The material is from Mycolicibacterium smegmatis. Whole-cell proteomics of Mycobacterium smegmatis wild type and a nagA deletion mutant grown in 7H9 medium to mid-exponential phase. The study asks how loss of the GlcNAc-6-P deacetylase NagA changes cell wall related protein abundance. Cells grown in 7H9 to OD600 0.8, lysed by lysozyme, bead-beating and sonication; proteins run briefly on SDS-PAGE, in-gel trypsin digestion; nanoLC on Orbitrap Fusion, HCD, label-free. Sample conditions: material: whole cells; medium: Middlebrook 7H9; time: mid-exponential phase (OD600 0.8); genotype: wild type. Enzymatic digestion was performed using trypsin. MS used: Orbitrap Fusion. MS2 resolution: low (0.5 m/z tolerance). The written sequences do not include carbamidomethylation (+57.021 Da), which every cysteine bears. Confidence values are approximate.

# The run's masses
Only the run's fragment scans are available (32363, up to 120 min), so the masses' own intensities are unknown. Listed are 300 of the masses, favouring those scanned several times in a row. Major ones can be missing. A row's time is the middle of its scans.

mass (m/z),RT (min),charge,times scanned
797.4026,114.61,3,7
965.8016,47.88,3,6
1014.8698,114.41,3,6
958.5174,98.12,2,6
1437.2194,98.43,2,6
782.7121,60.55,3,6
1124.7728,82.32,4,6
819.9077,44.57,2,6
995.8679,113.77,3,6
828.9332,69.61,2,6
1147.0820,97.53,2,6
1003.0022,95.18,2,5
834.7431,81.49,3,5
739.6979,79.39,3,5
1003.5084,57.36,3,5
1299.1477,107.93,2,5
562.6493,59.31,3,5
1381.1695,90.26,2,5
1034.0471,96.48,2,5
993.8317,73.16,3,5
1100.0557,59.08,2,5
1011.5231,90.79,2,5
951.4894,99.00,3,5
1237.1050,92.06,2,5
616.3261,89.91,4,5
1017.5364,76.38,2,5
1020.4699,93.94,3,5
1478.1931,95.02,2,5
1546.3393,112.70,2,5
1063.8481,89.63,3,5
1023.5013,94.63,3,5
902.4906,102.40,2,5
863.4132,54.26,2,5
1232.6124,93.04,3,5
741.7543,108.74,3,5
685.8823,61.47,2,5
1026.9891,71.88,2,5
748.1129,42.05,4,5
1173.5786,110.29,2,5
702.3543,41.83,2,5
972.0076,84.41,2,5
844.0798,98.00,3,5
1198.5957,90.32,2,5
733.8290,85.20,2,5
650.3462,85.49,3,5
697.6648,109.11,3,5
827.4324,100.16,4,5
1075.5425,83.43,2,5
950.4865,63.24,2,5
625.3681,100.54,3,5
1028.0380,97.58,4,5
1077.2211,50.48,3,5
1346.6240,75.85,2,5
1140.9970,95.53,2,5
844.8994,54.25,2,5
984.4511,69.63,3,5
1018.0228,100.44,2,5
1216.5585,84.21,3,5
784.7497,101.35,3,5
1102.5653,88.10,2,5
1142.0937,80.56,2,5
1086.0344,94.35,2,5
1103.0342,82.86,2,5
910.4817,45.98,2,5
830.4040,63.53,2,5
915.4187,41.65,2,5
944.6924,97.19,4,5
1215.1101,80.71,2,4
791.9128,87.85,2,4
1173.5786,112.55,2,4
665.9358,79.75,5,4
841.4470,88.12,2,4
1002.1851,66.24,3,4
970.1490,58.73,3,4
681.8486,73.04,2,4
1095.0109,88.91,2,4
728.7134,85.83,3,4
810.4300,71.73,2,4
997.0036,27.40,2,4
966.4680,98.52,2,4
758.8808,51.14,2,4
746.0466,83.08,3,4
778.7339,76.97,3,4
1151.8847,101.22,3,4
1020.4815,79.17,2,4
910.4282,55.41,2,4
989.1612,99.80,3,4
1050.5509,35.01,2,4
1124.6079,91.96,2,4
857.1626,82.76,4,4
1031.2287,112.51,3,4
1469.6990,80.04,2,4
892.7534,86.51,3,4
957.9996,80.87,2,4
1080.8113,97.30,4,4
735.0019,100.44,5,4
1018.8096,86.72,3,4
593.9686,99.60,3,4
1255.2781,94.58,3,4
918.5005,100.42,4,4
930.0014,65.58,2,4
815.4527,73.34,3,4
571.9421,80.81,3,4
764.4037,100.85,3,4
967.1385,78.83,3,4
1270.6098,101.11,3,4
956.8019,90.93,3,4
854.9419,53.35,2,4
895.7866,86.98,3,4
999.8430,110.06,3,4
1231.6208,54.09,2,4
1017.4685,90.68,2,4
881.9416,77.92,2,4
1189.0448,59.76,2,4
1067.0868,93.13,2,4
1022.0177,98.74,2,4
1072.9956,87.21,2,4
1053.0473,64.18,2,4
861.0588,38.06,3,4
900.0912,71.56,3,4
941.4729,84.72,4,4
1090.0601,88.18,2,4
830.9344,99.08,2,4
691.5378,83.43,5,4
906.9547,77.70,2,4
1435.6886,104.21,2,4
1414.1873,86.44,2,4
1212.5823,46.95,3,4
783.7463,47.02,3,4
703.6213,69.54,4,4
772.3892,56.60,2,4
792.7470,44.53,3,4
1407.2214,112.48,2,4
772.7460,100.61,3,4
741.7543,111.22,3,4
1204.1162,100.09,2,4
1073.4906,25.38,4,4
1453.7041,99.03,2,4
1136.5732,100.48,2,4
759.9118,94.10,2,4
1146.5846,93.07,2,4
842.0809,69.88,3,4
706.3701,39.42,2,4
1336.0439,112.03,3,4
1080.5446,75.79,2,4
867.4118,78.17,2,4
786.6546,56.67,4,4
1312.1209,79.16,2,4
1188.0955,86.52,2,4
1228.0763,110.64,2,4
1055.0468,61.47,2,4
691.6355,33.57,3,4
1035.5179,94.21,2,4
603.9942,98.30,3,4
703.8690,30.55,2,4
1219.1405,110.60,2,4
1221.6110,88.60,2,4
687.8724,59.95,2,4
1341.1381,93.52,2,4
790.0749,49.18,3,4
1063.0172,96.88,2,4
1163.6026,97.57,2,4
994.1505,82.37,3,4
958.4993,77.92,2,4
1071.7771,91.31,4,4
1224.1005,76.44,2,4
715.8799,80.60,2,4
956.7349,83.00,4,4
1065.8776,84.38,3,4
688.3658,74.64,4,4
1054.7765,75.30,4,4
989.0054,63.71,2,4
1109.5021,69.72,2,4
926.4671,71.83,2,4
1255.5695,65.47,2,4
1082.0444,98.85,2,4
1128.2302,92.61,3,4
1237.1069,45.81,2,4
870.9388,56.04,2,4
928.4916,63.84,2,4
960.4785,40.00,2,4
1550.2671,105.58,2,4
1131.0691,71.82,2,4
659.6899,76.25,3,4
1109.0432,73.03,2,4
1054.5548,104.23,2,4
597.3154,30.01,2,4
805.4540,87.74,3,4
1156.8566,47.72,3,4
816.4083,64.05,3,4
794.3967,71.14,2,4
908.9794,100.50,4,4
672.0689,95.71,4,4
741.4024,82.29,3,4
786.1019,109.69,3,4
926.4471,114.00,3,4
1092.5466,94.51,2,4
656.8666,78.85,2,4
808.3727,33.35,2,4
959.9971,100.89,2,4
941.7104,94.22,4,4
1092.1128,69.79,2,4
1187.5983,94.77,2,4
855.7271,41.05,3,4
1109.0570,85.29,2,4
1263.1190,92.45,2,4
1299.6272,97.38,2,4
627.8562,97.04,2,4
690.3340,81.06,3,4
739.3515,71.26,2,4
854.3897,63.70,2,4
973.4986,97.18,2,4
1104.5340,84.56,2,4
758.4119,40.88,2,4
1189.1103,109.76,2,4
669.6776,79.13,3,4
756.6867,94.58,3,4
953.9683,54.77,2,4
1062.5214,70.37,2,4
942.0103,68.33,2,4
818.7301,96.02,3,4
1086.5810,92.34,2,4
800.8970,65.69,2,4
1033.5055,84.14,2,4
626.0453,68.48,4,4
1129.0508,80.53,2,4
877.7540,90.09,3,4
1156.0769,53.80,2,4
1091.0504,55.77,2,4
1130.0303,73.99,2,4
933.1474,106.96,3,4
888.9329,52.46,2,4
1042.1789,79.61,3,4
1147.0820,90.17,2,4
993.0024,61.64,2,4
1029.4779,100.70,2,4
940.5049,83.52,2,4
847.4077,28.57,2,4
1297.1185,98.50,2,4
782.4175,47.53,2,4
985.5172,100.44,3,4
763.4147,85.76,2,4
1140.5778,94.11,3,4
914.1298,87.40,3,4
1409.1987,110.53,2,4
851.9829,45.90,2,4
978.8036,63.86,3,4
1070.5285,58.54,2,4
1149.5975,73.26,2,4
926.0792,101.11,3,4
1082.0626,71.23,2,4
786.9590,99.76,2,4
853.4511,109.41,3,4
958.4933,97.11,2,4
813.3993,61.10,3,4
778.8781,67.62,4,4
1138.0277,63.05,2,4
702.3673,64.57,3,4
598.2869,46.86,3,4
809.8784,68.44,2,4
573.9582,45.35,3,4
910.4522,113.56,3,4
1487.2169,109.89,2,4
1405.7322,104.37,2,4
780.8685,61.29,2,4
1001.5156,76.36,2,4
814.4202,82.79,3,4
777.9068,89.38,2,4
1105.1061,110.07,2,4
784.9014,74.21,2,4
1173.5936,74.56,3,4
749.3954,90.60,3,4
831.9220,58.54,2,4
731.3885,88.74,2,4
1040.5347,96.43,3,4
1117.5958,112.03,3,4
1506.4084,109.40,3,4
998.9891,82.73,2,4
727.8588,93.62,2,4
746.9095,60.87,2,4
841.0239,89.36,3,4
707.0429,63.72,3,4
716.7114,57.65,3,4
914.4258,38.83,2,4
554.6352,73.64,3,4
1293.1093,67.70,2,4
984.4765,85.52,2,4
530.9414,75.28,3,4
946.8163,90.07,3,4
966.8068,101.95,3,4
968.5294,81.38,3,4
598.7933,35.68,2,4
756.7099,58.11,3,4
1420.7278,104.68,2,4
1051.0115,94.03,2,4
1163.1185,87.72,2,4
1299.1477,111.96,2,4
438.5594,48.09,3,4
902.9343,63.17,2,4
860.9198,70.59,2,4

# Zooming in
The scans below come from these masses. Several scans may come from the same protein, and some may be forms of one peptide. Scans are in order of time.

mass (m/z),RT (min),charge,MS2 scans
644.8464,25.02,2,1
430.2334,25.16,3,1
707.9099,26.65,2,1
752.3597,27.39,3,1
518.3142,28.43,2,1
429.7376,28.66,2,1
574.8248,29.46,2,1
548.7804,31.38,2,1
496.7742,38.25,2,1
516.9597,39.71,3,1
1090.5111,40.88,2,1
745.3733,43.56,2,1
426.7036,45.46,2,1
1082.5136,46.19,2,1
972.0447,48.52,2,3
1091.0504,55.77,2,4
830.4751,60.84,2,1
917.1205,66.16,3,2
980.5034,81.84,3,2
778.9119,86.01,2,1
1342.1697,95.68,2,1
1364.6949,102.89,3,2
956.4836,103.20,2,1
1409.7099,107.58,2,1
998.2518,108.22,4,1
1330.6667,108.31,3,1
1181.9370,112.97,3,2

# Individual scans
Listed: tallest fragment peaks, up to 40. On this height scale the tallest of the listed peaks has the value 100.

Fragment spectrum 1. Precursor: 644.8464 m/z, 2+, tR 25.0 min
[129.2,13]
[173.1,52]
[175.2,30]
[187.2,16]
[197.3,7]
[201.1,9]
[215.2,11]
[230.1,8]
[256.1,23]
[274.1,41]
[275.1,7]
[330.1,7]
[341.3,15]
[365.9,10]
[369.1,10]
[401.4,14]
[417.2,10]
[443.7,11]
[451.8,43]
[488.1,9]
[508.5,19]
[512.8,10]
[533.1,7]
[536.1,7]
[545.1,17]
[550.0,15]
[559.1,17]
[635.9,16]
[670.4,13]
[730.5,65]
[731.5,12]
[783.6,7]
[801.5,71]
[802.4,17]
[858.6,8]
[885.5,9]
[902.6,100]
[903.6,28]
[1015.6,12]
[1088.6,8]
Best hit: GDTLTAGQKLER, 0.99
Fragment matches:
173.1	b2+
175.2	y1+
256.1	b3-H2O+
274.1	b3+
365.9	y6++
369.1	b4-H2O+
401.4	y7++
417.2	y3+
451.8	y8++
488.1	b5+
508.5	y9++
550.0	y10-H2O++
559.1	y10++ or b6+
635.9	prec-H2O++
730.5	y6+
731.5	y6+ iso1
783.6	y7-H2O+
801.5	y7+
802.4	y7+ iso1
885.5	y8-NH3+
902.6	y8+
903.6	y8+ iso1
1015.6	y9+

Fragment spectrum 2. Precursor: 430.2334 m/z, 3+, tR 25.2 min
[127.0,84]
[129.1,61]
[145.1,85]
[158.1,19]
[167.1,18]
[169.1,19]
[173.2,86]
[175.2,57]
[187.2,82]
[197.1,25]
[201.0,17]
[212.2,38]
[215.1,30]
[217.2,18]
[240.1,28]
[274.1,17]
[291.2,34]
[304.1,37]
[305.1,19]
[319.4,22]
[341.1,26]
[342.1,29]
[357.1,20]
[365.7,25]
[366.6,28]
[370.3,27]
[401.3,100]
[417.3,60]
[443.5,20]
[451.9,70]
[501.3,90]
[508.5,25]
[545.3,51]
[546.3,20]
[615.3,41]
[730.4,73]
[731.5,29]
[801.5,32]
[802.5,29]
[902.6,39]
Same neutral mass as scan 1, in a different charge state and at about the same time. Recurring here: scan 1's y3+, y6+, y6++, y7+, y7++, y8+, y8++ and y9++.
Best hit: GDTLTAGQKLER, 0.99
Fragment matches:
145.1	a2+
158.1	y1-NH3+
173.2	b2+
175.2	y1+
274.1	b3+
304.1	y2+
365.7	y6++
401.3	y7++
417.3	y3+
451.9	y8++
508.5	y9++
545.3	y4+
546.3	y4+ iso1
730.4	y6+
731.5	y6+ iso1
801.5	y7+
902.6	y8+

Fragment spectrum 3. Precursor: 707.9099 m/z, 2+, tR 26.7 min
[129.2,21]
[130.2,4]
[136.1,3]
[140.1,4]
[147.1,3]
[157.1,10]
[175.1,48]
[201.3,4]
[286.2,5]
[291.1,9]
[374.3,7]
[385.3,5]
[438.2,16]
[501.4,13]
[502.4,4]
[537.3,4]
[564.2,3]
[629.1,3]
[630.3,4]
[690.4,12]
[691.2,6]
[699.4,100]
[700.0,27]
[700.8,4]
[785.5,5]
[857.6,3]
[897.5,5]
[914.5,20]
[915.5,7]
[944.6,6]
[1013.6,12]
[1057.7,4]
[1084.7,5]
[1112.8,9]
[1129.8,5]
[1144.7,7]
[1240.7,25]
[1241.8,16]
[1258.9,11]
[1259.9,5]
Best hit: RNSLSGAVEVVKR, 0.99
Fragment matches:
129.2	a1+
157.1	y1-H2O+
175.1	y1+
286.2	y2-NH3+
385.3	y3-NH3+
501.4	y4+
502.4	y4+ iso1
785.5	b8+
857.6	y8+
897.5	b9-NH3+
914.5	b9+
915.5	b9+ iso1
944.6	y9+
1013.6	b10+
1057.7	y10+
1084.7	a11+
1112.8	b11+
1144.7	y11+
1240.7	b12+
1241.8	b12+ iso1
1258.9	y12+
1259.9	y12+ iso1

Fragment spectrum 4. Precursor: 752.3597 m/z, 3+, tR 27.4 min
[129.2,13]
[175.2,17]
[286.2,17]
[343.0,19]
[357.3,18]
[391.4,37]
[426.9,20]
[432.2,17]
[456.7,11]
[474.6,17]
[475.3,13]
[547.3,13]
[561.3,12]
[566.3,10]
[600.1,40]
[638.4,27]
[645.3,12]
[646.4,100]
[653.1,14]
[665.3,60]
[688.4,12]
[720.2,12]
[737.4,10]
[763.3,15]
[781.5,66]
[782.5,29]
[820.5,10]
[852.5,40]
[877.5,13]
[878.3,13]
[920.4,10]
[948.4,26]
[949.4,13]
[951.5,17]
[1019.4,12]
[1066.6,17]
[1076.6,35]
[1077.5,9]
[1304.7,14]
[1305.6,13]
Best hit: SRETSSDGGAAGIDVAPHDGTVR, 0.99
Fragment matches:
175.2	y1+
343.0	y6++
357.3	y3-H2O+
391.4	y7++
426.9	y8++
432.2	y4+
547.3	y5+
561.3	b5+
645.3	y13-H2O++
653.1	b14++
763.3	b7+
781.5	y7+
782.5	y7+ iso1
820.5	b8+
852.5	y8+
877.5	b9+
920.4	a10+
948.4	b10+
949.4	b10+ iso1
951.5	y9+
1019.4	b11+
1066.6	y10+
1076.6	b12+
1077.5	b12+ iso1
1304.7	b14+
1305.6	b14+ iso1

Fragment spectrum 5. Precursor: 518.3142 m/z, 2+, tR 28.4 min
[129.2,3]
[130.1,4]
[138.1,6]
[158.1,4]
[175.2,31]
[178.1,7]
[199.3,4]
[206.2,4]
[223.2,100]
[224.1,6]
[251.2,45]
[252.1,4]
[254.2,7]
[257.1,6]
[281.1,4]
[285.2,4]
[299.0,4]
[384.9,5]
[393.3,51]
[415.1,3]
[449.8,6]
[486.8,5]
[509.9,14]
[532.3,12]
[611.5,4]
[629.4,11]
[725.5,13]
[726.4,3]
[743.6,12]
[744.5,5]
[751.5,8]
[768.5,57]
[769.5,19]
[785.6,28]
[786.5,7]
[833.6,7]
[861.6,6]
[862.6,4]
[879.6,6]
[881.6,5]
Best hit: HIPRPIFR, 0.98
Fragment matches:
158.1	y1-NH3+
175.2	y1+
223.2	a2+
251.2	b2+
393.3	y6++
532.3	y4+
768.5	y6-NH3+
769.5	y6-NH3+ iso1
785.6	y6+
786.5	y6+ iso1
833.6	a7+
861.6	b7+
862.6	b7+ iso1
881.6	y7-NH3+

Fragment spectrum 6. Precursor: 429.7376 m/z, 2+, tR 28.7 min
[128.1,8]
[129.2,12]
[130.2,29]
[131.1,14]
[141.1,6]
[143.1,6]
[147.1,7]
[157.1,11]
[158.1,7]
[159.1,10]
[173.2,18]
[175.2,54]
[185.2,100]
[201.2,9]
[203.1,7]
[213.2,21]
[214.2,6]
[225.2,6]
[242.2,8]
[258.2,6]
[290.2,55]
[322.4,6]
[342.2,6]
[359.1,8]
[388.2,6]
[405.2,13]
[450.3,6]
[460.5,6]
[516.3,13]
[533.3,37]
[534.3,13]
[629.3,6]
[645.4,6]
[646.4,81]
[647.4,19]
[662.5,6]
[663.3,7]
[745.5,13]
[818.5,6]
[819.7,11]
Best hit: LVLQDDR, 0.99
Fragment matches:
157.1	y1-H2O+
175.2	y1+
185.2	a2+
213.2	b2+
290.2	y2+
388.2	y3-NH3+
405.2	y3+
516.3	y4-NH3+
533.3	y4+
534.3	y4+ iso1
629.3	y5-NH3+
646.4	y5+
647.4	y5+ iso1
745.5	y6+

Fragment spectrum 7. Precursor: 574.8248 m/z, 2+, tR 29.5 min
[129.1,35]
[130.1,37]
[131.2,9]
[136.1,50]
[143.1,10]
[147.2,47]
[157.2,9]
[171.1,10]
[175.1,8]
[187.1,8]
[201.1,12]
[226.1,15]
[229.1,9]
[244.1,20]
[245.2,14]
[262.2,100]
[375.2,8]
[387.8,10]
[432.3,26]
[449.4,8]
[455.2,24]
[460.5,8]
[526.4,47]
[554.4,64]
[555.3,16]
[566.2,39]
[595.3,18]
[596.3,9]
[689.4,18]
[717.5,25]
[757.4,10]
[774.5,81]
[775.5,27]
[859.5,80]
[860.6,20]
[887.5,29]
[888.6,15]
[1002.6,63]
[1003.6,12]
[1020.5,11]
Best hit: RGAVAVYGIDK, 0.99
Fragment matches:
129.1	a1+
130.1	y1-NH3+
136.1	imm Y
147.2	y1+
244.1	y2-H2O+
262.2	y2+
375.2	y3+
387.8	b8++
432.3	y4+
455.2	b5+
554.4	b6+
555.3	b6+ iso1
566.2	prec-H2O++
595.3	y5+
596.3	y5+ iso1
689.4	a7+
717.5	b7+
757.4	b8-NH3+
774.5	b8+
775.5	b8+ iso1
887.5	b9+
888.6	b9+ iso1
1002.6	b10+
1003.6	b10+ iso1

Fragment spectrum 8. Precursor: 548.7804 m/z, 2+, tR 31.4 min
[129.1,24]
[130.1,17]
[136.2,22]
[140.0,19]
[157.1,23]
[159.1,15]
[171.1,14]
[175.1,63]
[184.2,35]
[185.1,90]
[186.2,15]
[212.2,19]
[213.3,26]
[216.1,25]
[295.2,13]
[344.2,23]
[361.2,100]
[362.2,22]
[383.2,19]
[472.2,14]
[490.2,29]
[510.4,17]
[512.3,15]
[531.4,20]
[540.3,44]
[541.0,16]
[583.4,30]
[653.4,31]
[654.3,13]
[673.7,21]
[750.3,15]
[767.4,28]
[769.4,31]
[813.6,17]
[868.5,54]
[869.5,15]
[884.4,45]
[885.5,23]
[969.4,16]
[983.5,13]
Best hit: IVDWAEAHR, 0.99
Fragment matches:
157.1	y1-H2O+
159.1	imm W
175.1	y1+
185.1	a2+
213.3	b2+
295.2	y2-NH3+
383.2	y3+
512.3	y4+
583.4	y5+
767.4	b7-H2O+
769.4	y6+
884.4	y7+
885.5	y7+ iso1
983.5	y8+

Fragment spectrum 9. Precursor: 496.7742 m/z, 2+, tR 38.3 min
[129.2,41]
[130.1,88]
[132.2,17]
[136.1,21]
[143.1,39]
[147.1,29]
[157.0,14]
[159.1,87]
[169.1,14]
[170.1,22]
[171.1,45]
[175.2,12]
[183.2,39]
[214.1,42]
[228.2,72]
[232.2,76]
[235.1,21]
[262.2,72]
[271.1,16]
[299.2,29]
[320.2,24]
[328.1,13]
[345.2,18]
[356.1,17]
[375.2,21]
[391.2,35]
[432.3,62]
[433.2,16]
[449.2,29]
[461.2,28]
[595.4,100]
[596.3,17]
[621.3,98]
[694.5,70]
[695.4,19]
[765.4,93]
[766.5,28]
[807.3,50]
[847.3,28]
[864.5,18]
Against scan 7, the neutral mass is about 156.10 Da lighter. Recurring here: scan 7's y1+, y2+, y3+, y4+ and y5+. Moved by the same mass: that scan's b5+ to 299.2 (b4+ here).
Best hit: GAVAVYGIDK, 0.99
Fragment matches:
129.2	b2+ or y1-H2O+
130.1	y1-NH3+
136.1	imm Y
147.1	y1+
228.2	b3+
262.2	y2+
271.1	a4+
299.2	b4+
375.2	y3+
432.3	y4+
433.2	y4+ iso1
595.4	y5+
596.3	y5+ iso1
694.5	y6+
695.4	y6+ iso1
765.4	y7+
766.5	y7+ iso1
864.5	y8+

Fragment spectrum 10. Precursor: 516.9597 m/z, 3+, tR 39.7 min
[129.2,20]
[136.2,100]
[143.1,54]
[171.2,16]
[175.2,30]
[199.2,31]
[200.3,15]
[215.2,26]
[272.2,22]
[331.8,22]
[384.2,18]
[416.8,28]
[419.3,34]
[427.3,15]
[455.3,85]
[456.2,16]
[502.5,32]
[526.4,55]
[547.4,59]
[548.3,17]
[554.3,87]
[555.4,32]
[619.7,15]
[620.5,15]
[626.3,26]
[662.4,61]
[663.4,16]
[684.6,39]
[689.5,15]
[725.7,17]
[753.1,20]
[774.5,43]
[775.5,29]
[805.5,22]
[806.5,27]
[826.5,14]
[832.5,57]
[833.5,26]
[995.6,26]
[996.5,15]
Against scan 7, the neutral mass is about 400.22 Da heavier. The peaks in common include scan 7's b5+, b6+ and b8+. Shifted by that mass: scan 7's y1+ to 547.4 (y4+ here), y2+ to 662.4 (y5+ here), y3+ to 775.5 (y6+ here), y4+ to 832.5 (y7+ here), y5+ to 995.6 (y8+ here).
Best hit: RGAVAVYGIDKFPR, 0.99
Fragment matches:
129.2	a1+
136.2	imm Y
143.1	b3++
175.2	y1+
272.2	y2+
331.8	y5++
384.2	b4+
416.8	y7++
419.3	y3+
427.3	a5+
455.3	b5+
456.2	b5+ iso1
526.4	a6+
547.4	y4+
548.3	y4+ iso1
554.3	b6+
555.4	b6+ iso1
662.4	y5+
663.4	y5+ iso1
774.5	b8+
775.5	y6+
832.5	y7+
833.5	y7+ iso1
995.6	y8+
996.5	y8+ iso1

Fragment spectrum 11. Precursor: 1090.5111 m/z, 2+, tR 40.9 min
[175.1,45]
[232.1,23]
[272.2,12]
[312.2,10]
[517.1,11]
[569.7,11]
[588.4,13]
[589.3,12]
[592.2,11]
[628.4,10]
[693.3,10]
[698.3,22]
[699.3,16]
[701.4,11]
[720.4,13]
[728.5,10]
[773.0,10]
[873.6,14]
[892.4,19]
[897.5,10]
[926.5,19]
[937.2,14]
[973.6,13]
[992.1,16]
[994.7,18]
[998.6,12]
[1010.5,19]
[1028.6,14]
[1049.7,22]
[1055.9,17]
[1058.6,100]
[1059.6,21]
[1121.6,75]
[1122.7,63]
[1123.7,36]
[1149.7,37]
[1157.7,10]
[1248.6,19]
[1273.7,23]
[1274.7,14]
Best hit: AGHGSM(ox)VHDDNAVTAIAGAVDR, 0.90
Fragment matches:
175.1	y1+
272.2	y2-H2O+
517.1	y5+
588.4	y6+
628.4	a7+
701.4	y7+
873.6	y9+
1157.7	y12+

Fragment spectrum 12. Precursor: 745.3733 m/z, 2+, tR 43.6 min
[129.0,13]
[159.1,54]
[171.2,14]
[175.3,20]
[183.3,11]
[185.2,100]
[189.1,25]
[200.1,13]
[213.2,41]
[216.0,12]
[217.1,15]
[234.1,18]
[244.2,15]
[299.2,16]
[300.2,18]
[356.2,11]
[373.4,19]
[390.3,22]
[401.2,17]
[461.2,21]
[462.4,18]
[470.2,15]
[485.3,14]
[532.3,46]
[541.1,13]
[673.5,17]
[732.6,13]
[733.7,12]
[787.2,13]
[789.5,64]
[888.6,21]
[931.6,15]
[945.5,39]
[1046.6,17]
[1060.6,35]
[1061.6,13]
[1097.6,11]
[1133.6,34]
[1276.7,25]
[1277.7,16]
Best hit: AVWSTGTNGQDVVR, 0.99
Fragment matches:
159.1	imm W
171.2	b2+
175.3	y1+
373.4	y3+
673.5	y6+
789.5	a8+
888.6	y8+
945.5	y9+
1046.6	y10+
1133.6	y11+

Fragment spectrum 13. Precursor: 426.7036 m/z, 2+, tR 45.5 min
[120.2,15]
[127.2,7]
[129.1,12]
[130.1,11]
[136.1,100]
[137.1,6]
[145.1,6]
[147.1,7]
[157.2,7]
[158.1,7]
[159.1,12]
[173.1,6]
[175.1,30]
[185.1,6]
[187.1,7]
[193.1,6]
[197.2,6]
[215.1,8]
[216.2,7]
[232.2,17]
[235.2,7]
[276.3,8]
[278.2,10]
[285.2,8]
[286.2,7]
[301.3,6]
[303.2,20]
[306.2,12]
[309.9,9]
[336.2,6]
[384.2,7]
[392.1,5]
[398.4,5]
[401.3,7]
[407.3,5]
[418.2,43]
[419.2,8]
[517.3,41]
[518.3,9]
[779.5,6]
Best hit: DGYVWGR, 0.99
Fragment matches:
136.1	imm Y
145.1	a2+
157.2	y1-H2O+
159.1	imm W
173.1	b2+
175.1	y1+
215.1	y2-NH3+
232.2	y2+
336.2	b3+
401.3	y3-NH3+
517.3	y4+
518.3	y4+ iso1

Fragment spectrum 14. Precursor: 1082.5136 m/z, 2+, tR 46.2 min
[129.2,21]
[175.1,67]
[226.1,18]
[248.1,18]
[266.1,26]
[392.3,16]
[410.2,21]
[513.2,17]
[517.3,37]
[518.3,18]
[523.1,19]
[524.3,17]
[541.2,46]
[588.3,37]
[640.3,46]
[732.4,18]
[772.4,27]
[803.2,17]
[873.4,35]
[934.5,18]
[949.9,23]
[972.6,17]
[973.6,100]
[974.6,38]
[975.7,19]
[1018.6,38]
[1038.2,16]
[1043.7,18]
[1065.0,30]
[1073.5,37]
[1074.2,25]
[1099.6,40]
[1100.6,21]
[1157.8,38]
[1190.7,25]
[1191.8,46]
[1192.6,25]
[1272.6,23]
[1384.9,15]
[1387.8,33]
Against scan 11, the neutral mass is about 15.99 Da lighter. Recurring here: scan 11's y1+, y5+, y6+, y9+ and y12+.
Best hit: AGHGSMVHDDNAVTAIAGAVDR, 0.99
Fragment matches:
129.2	b2+
175.1	y1+
248.1	b3-H2O+
266.1	b3+
392.3	b5-H2O+
410.2	b5+
513.2	a6+
517.3	y5+
523.1	b6-H2O+
541.2	b6+
588.3	y6+
640.3	b7+
732.4	b15++
772.4	y8+
873.4	y9+
949.9	y19++
972.6	y10+
1018.6	y20++
1038.2	y21-H2O++
1043.7	y11+
1073.5	prec-H2O++
1157.8	y12+
1272.6	y13+
1387.8	y14+

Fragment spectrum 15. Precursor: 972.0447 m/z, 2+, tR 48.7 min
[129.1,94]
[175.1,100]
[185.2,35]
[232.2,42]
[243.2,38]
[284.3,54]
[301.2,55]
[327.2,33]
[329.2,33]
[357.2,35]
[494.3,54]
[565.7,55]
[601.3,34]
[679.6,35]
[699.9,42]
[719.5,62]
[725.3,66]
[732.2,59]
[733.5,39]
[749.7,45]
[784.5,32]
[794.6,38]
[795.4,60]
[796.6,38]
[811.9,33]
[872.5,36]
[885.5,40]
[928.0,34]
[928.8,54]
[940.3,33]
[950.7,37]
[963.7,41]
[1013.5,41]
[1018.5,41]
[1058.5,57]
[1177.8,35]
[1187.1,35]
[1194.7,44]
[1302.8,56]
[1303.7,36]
Best hit: AATGQVIGGVAPTGHPQLLR, 0.60; alternatively AGVHEVRPGVQIVAAPWR selected as M+1, 0.05; alternatively other, 0.35
Fragment matches for the first candidate:
175.1	y1+
301.2	b4+
1018.5	y9+
1302.8	y13+
1303.7	y13+ iso1

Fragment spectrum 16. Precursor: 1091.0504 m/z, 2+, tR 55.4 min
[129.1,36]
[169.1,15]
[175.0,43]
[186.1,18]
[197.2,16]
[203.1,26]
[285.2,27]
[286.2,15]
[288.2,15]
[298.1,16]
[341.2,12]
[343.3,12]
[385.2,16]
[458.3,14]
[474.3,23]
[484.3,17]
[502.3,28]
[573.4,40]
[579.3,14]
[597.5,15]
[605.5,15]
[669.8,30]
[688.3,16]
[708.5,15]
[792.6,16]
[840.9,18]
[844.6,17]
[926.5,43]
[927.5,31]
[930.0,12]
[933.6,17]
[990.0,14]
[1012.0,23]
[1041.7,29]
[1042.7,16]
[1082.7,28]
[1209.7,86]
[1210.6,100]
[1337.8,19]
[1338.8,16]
Best hit: TTIADLNDKPADTHDVWLR, 0.99
Fragment matches:
175.0	y1+ or a2+
203.1	b2+
288.2	y2+ or a3+
298.1	b3-H2O+
474.3	y3+
484.3	b5-H2O+
502.3	b5+
573.4	y4+
597.5	b6-H2O+
605.5	y10++
669.8	y11++
688.3	y5+
840.9	y14++
844.6	b8+
926.5	y7+
927.5	y7+ iso1
933.6	y16++
990.0	y17++
1041.7	y8+
1042.7	y8+ iso1
1209.7	y10+
1337.8	y11+
1338.8	y11+ iso1

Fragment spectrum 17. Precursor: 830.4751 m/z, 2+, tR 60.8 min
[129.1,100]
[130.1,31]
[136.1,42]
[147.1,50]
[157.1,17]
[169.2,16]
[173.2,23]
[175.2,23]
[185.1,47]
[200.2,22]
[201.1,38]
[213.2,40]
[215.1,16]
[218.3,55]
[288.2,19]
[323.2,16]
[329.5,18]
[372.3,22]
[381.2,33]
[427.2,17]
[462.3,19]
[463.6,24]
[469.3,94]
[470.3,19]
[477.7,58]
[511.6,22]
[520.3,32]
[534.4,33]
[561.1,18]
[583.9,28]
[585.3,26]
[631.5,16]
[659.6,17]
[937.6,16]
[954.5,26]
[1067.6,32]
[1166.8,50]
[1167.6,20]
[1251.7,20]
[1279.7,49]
Best hit: LVLQDDRNLVLYAK, 0.98
Fragment matches:
129.1	y1-H2O+
136.1	imm Y
147.1	y1+
185.1	a2+
200.2	y2-H2O+
201.1	y2-NH3+
213.2	b2+
218.3	y2+
381.2	y3+
477.7	b8++
534.4	b9++
583.9	b10++
937.6	b8-NH3+
954.5	b8+
1067.6	b9+
1166.8	b10+
1167.6	b10+ iso1
1279.7	b11+

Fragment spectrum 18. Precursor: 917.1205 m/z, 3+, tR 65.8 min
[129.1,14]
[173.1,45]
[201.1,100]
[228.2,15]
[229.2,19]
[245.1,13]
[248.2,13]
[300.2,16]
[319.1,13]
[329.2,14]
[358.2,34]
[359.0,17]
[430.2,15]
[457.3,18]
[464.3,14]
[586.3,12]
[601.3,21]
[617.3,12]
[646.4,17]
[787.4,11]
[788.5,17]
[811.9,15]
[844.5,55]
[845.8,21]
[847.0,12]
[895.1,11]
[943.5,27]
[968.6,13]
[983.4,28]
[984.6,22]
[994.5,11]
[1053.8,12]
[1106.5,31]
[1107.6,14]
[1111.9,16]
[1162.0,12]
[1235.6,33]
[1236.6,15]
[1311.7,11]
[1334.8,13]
Best hit: AEVQTDGNFVLYTAEKPVWHTDTK, 0.99
Fragment matches:
129.1	y1-H2O+
173.1	a2+
201.1	b2+
248.2	y2+
300.2	b3+
464.3	y4+
601.3	y5+
787.4	y6+
788.5	y13++
844.5	y14++ or y22-H2O+++
983.4	y8+
984.6	y8+ iso1
1053.8	y18++
1162.0	y20++
1311.7	y11+

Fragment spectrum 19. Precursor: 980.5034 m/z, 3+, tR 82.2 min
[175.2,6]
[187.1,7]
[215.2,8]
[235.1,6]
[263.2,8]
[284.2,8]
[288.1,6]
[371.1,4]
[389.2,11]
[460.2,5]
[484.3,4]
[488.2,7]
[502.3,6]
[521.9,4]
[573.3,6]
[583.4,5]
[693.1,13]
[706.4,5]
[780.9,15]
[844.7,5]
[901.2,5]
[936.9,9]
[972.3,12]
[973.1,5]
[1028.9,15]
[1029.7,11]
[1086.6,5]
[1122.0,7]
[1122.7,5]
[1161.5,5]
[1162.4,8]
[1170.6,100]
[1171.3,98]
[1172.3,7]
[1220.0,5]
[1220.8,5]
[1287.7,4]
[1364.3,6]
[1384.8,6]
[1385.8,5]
Best hit: LTGDDVPADLAALTGKDEDRDVEVVAVR, 0.90
Fragment matches:
175.2	y1+
187.1	a2+
215.2	b2+
263.2	y5-H2O++
484.3	b5-H2O+
502.3	b5+
521.9	y9++
573.3	a6+
583.4	b6-H2O+
780.9	y22+++
844.7	y15++
901.2	y16++
936.9	y17++
972.3	y18++
1028.9	y19++
1170.6	y22++
1220.0	y23++
1384.8	y12-NH3+
1385.8	y12-NH3+ iso1

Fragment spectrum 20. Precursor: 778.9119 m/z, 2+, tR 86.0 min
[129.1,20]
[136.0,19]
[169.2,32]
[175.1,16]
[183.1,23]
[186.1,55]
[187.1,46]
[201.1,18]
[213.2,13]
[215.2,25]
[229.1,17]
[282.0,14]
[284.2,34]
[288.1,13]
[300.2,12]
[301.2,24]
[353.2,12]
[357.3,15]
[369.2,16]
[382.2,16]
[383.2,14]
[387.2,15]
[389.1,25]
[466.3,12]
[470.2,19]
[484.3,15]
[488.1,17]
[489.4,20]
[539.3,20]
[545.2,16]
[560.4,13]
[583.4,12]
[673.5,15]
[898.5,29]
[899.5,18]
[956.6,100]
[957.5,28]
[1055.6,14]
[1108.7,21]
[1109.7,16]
Best hit: LTGDDVPADLAALTGK, 0.90
Fragment matches:
129.1	y1-H2O+
186.1	y2-H2O+
215.2	b2+
288.1	y3-NH3+
369.2	b4-H2O+
387.2	b4+
484.3	b5-H2O+
489.4	y5+
560.4	y6+
583.4	b6-H2O+
673.5	y7+
956.6	y10+
957.5	y10+ iso1
1055.6	y11+

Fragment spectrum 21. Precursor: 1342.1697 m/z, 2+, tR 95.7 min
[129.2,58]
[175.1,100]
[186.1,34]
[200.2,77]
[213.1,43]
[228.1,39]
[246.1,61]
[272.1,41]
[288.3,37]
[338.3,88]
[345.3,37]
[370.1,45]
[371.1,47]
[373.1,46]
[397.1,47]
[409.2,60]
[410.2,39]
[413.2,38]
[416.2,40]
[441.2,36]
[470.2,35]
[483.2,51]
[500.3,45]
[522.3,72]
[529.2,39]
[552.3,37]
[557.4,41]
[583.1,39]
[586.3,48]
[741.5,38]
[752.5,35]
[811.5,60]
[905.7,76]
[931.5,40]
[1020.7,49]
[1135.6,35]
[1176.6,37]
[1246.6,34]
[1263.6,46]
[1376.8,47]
Best hit: GGSLQSGNGAYTLTLQDDGNLVLYAR, 0.90
Fragment matches:
175.1	y1+
228.1	y2-H2O+
246.1	y2+
409.2	y3+
522.3	y4+
905.7	y8+
1020.7	y9+
1135.6	y10+
1263.6	y11+
1376.8	y12+

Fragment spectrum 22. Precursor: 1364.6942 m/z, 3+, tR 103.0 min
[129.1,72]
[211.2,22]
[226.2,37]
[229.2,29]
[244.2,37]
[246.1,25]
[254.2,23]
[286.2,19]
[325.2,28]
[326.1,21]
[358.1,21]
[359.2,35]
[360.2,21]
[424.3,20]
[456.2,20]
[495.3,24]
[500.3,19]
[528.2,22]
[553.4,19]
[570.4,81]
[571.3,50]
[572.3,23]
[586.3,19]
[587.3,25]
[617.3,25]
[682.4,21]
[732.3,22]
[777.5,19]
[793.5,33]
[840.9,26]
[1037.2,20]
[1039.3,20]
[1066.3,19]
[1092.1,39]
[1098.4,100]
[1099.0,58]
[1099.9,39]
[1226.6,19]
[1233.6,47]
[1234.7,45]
Best hit: EDLPRVTVPALVIHGDADATTPLQNCGERTHAALPNSR, 0.15; alternatively AELAASPLSCGVAIAPDAAAMVYAIPEALEALHEATRWR, 0.10; alternatively other, 0.75
Fragment matches for the first candidate:
244.2	y2-H2O+
358.1	b3+
359.2	y3-NH3+
456.2	y4-NH3+ or b8++
586.3	y5+
682.4	a6+
732.3	y20+++
793.5	b7-H2O+

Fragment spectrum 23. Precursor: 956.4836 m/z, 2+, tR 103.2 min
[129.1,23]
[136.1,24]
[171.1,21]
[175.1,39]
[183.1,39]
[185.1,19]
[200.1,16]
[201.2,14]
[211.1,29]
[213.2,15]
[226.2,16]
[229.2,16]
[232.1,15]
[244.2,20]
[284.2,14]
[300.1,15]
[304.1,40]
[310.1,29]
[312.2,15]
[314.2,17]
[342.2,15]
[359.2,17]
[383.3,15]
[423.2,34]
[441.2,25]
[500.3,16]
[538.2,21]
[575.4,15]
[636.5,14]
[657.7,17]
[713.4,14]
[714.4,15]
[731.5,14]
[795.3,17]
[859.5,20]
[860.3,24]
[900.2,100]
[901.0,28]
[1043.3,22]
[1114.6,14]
Best hit: LPPDLDFAALFHGVDER, 0.99
Fragment matches:
175.1	y1+
183.1	a2+
211.1	b2+
304.1	y2+
423.2	b4+
500.3	y4-H2O+
575.4	y5+
859.5	y7+
900.2	y16++
1114.6	y10+

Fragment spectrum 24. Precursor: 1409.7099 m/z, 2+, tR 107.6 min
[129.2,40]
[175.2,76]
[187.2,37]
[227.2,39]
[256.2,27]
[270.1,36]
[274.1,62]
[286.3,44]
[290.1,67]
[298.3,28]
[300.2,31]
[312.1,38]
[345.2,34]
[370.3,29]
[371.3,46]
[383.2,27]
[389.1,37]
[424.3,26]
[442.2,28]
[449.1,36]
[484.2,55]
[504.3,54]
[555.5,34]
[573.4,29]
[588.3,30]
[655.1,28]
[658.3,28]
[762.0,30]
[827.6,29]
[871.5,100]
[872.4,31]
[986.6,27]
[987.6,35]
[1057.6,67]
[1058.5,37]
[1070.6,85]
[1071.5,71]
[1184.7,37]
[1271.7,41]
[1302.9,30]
Best hit: DTATLADLADKYGDALLPLQLDVDDR selected as M+1, 0.90
Fragment matches:
175.2	y1+
270.1	b3-H2O+
290.1	y2+
389.1	b4+
484.2	b5-H2O+
504.3	y4+
573.4	b6+
987.6	b10+
1070.6	y9+
1071.5	y9+ iso1

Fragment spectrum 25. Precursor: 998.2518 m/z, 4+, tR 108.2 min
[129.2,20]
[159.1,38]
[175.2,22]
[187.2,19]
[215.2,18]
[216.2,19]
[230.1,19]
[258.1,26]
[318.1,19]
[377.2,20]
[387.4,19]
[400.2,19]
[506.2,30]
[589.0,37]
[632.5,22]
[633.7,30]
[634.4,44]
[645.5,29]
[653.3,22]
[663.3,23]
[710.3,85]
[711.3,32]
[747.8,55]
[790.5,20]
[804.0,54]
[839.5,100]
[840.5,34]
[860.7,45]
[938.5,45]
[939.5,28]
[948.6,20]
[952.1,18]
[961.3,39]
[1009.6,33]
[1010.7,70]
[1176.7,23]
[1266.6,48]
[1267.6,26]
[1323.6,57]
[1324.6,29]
Best hit: LTKPHEANLDGIFGLLSNVVWTNFGPCAVEGFETTR, 0.99
Fragment matches:
159.1	imm W
175.2	y1+
187.2	a2+
215.2	b2+
377.2	y3+
506.2	y4+
589.0	b11++
645.5	b12++
653.3	y5+
710.3	y6+
711.3	y6+ iso1
747.8	b14++
804.0	b15++
839.5	y7+
840.5	y7+ iso1
860.7	b16++
938.5	y8+
939.5	y8+ iso1
952.1	b18-H2O++
961.3	b18++
1009.6	y9+
1010.7	b19++
1176.7	b11+
1266.6	y11+
1267.6	y11+ iso1
1323.6	y12+
1324.6	y12+ iso1

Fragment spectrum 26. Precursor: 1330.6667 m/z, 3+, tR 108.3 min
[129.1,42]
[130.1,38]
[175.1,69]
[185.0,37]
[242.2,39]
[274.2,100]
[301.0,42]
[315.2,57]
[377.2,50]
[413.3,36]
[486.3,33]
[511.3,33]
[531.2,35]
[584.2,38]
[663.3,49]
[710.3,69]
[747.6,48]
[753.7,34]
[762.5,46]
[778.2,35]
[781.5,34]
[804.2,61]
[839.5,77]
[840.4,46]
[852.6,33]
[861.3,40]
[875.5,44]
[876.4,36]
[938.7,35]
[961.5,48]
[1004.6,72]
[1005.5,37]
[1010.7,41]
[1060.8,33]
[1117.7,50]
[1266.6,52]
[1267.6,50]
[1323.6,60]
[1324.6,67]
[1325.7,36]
The same neutral mass as scan 25, in a different charge state and at about the same time. Shared peaks include that scan's b19++, y1+, y3+, y6+, y7+, y8+, y11+ and y12+.
Best hit: LTKPHEANLDGIFGLLSNVVWTNFGPCAVEGFETTR, 0.90
Fragment matches:
175.1	y1+
315.2	a3+
377.2	y3+
710.3	y6+
747.6	b14++
804.2	b15++
839.5	y7+
840.4	y7+ iso1
938.7	y8+
1004.6	b9+
1005.5	b9+ iso1
1010.7	b19++
1266.6	y11+
1267.6	y11+ iso1
1323.6	y12+

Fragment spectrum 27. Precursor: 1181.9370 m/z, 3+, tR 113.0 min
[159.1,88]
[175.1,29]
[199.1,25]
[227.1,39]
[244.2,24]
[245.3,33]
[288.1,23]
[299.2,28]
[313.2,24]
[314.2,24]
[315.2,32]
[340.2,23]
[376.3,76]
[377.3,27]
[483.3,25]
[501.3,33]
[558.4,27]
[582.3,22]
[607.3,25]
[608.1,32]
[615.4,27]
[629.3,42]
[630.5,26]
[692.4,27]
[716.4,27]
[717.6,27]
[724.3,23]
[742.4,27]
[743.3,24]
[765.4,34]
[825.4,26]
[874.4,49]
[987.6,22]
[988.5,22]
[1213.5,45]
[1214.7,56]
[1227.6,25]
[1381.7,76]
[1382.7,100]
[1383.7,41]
Best hit: TAASGIGLATITADGTVLDTWFPAPELSASGPAGTAR, 0.90
Fragment matches:
159.1	imm W
175.1	y1+
244.2	b3+
313.2	b4-H2O+
314.2	b4-NH3+
315.2	y7++
483.3	b6-H2O+
501.3	b6+
558.4	b7+
607.3	y13++
629.3	y7+
716.4	y8+
724.3	b9-H2O+
742.4	b9+
765.4	y16++
825.4	b10-H2O+
874.4	y10+
987.6	y11+
1213.5	y13+
1214.7	b25++
1381.7	y15+

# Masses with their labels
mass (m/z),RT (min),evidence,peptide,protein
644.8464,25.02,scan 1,GDTLTAGQKLER,LysM domain protein (I7FMU4)
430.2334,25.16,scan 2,GDTLTAGQKLER,LysM domain protein (I7FMU4)
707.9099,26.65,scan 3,RNSLSGAVEVVKR,dapD
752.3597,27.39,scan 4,SRETSSDGGAAGIDVAPHDGTVR,"Transcriptional regulator, CdaR family (I7G509)"
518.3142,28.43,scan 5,HIPRPIFR,dprE2
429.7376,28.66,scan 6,LVLQDDR,LysM domain protein (I7FMU4)
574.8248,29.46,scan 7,RGAVAVYGIDK,dapD
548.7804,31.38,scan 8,IVDWAEAHR,"Transcriptional regulator, CdaR family (I7G509)"
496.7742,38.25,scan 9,GAVAVYGIDK,dapD
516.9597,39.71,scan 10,RGAVAVYGIDKFPR,dapD
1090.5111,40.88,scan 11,AGHGSM(ox)VHDDNAVTAIAGAVDR,Peptidase M20 (A0QZZ1)
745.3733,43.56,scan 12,AVWSTGTNGQDVVR,LysM domain protein (I7FMU4)
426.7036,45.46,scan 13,DGYVWGR,Peptidase M20 (A0QZZ1)
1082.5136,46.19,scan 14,AGHGSMVHDDNAVTAIAGAVDR,Peptidase M20 (A0QZZ1)
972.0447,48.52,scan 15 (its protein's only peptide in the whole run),AATGQVIGGVAPTGHPQLLR (uncertain),"YbaK/prolyl-tRNA synthetase associated region (I7GEL6), if the peptide is right (rests on one peptide)"
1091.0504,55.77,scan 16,TTIADLNDKPADTHDVWLR,dapD
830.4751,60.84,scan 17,LVLQDDRNLVLYAK,LysM domain protein (I7FMU4)
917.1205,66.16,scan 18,AEVQTDGNFVLYTAEKPVWHTDTK,LysM domain protein (I7FMU4)
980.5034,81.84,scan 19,LTGDDVPADLAALTGKDEDRDVEVVAVR,dapD
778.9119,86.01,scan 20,LTGDDVPADLAALTGK,dapD
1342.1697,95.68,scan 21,GGSLQSGNGAYTLTLQDDGNLVLYAR,LysM domain protein (I7FMU4)
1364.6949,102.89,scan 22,EDLPRVTVPALVIHGDADATTPLQNCGERTHAALPNSR (only a guess),-
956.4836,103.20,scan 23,LPPDLDFAALFHGVDER,Peptidase M20 (A0QZZ1)
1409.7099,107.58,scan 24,DTATLADLADKYGDALLPLQLDVDDR selected as M+1,Short chain dehydrogenase (A0QRH0)
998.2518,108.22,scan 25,LTKPHEANLDGIFGLLSNVVWTNFGPCAVEGFETTR,dapD
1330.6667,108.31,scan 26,LTKPHEANLDGIFGLLSNVVWTNFGPCAVEGFETTR,dapD
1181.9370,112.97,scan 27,TAASGIGLATITADGTVLDTWFPAPELSASGPAGTAR,dapD

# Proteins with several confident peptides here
- Scans 1, 2, 6, 12, 17, 18 and 21: 6 peptides of LysM domain protein (MSMEI_3575, I7FMU4). These scans cover residues 2-39, 42-79 and 86-99 of its 208 residues.
- Scans 3, 7, 9, 10, 16, 19, 20, 25, 26 and 27: 9 peptides of 2,3,4,5-tetrahydropyridine-2,6-dicarboxylate N-succinyltransferase (dapD, A0R2G5). These scans cover residues 2-85, 93-128, 134-147 and 288-300 of its 314 residues.
- Scans 4 and 8: 2 peptides of Transcriptional regulator, CdaR family (MSMEI_4266, I7G509). These scans cover residues 2-24 and 138-146 of its 425 residues.
- Scans 11, 13, 14 and 23: 3 peptides of Peptidase M20 (MSMEG_4200, A0QZZ1). These scans cover residues 107-113, 218-239 and 408-424 of its 444 residues.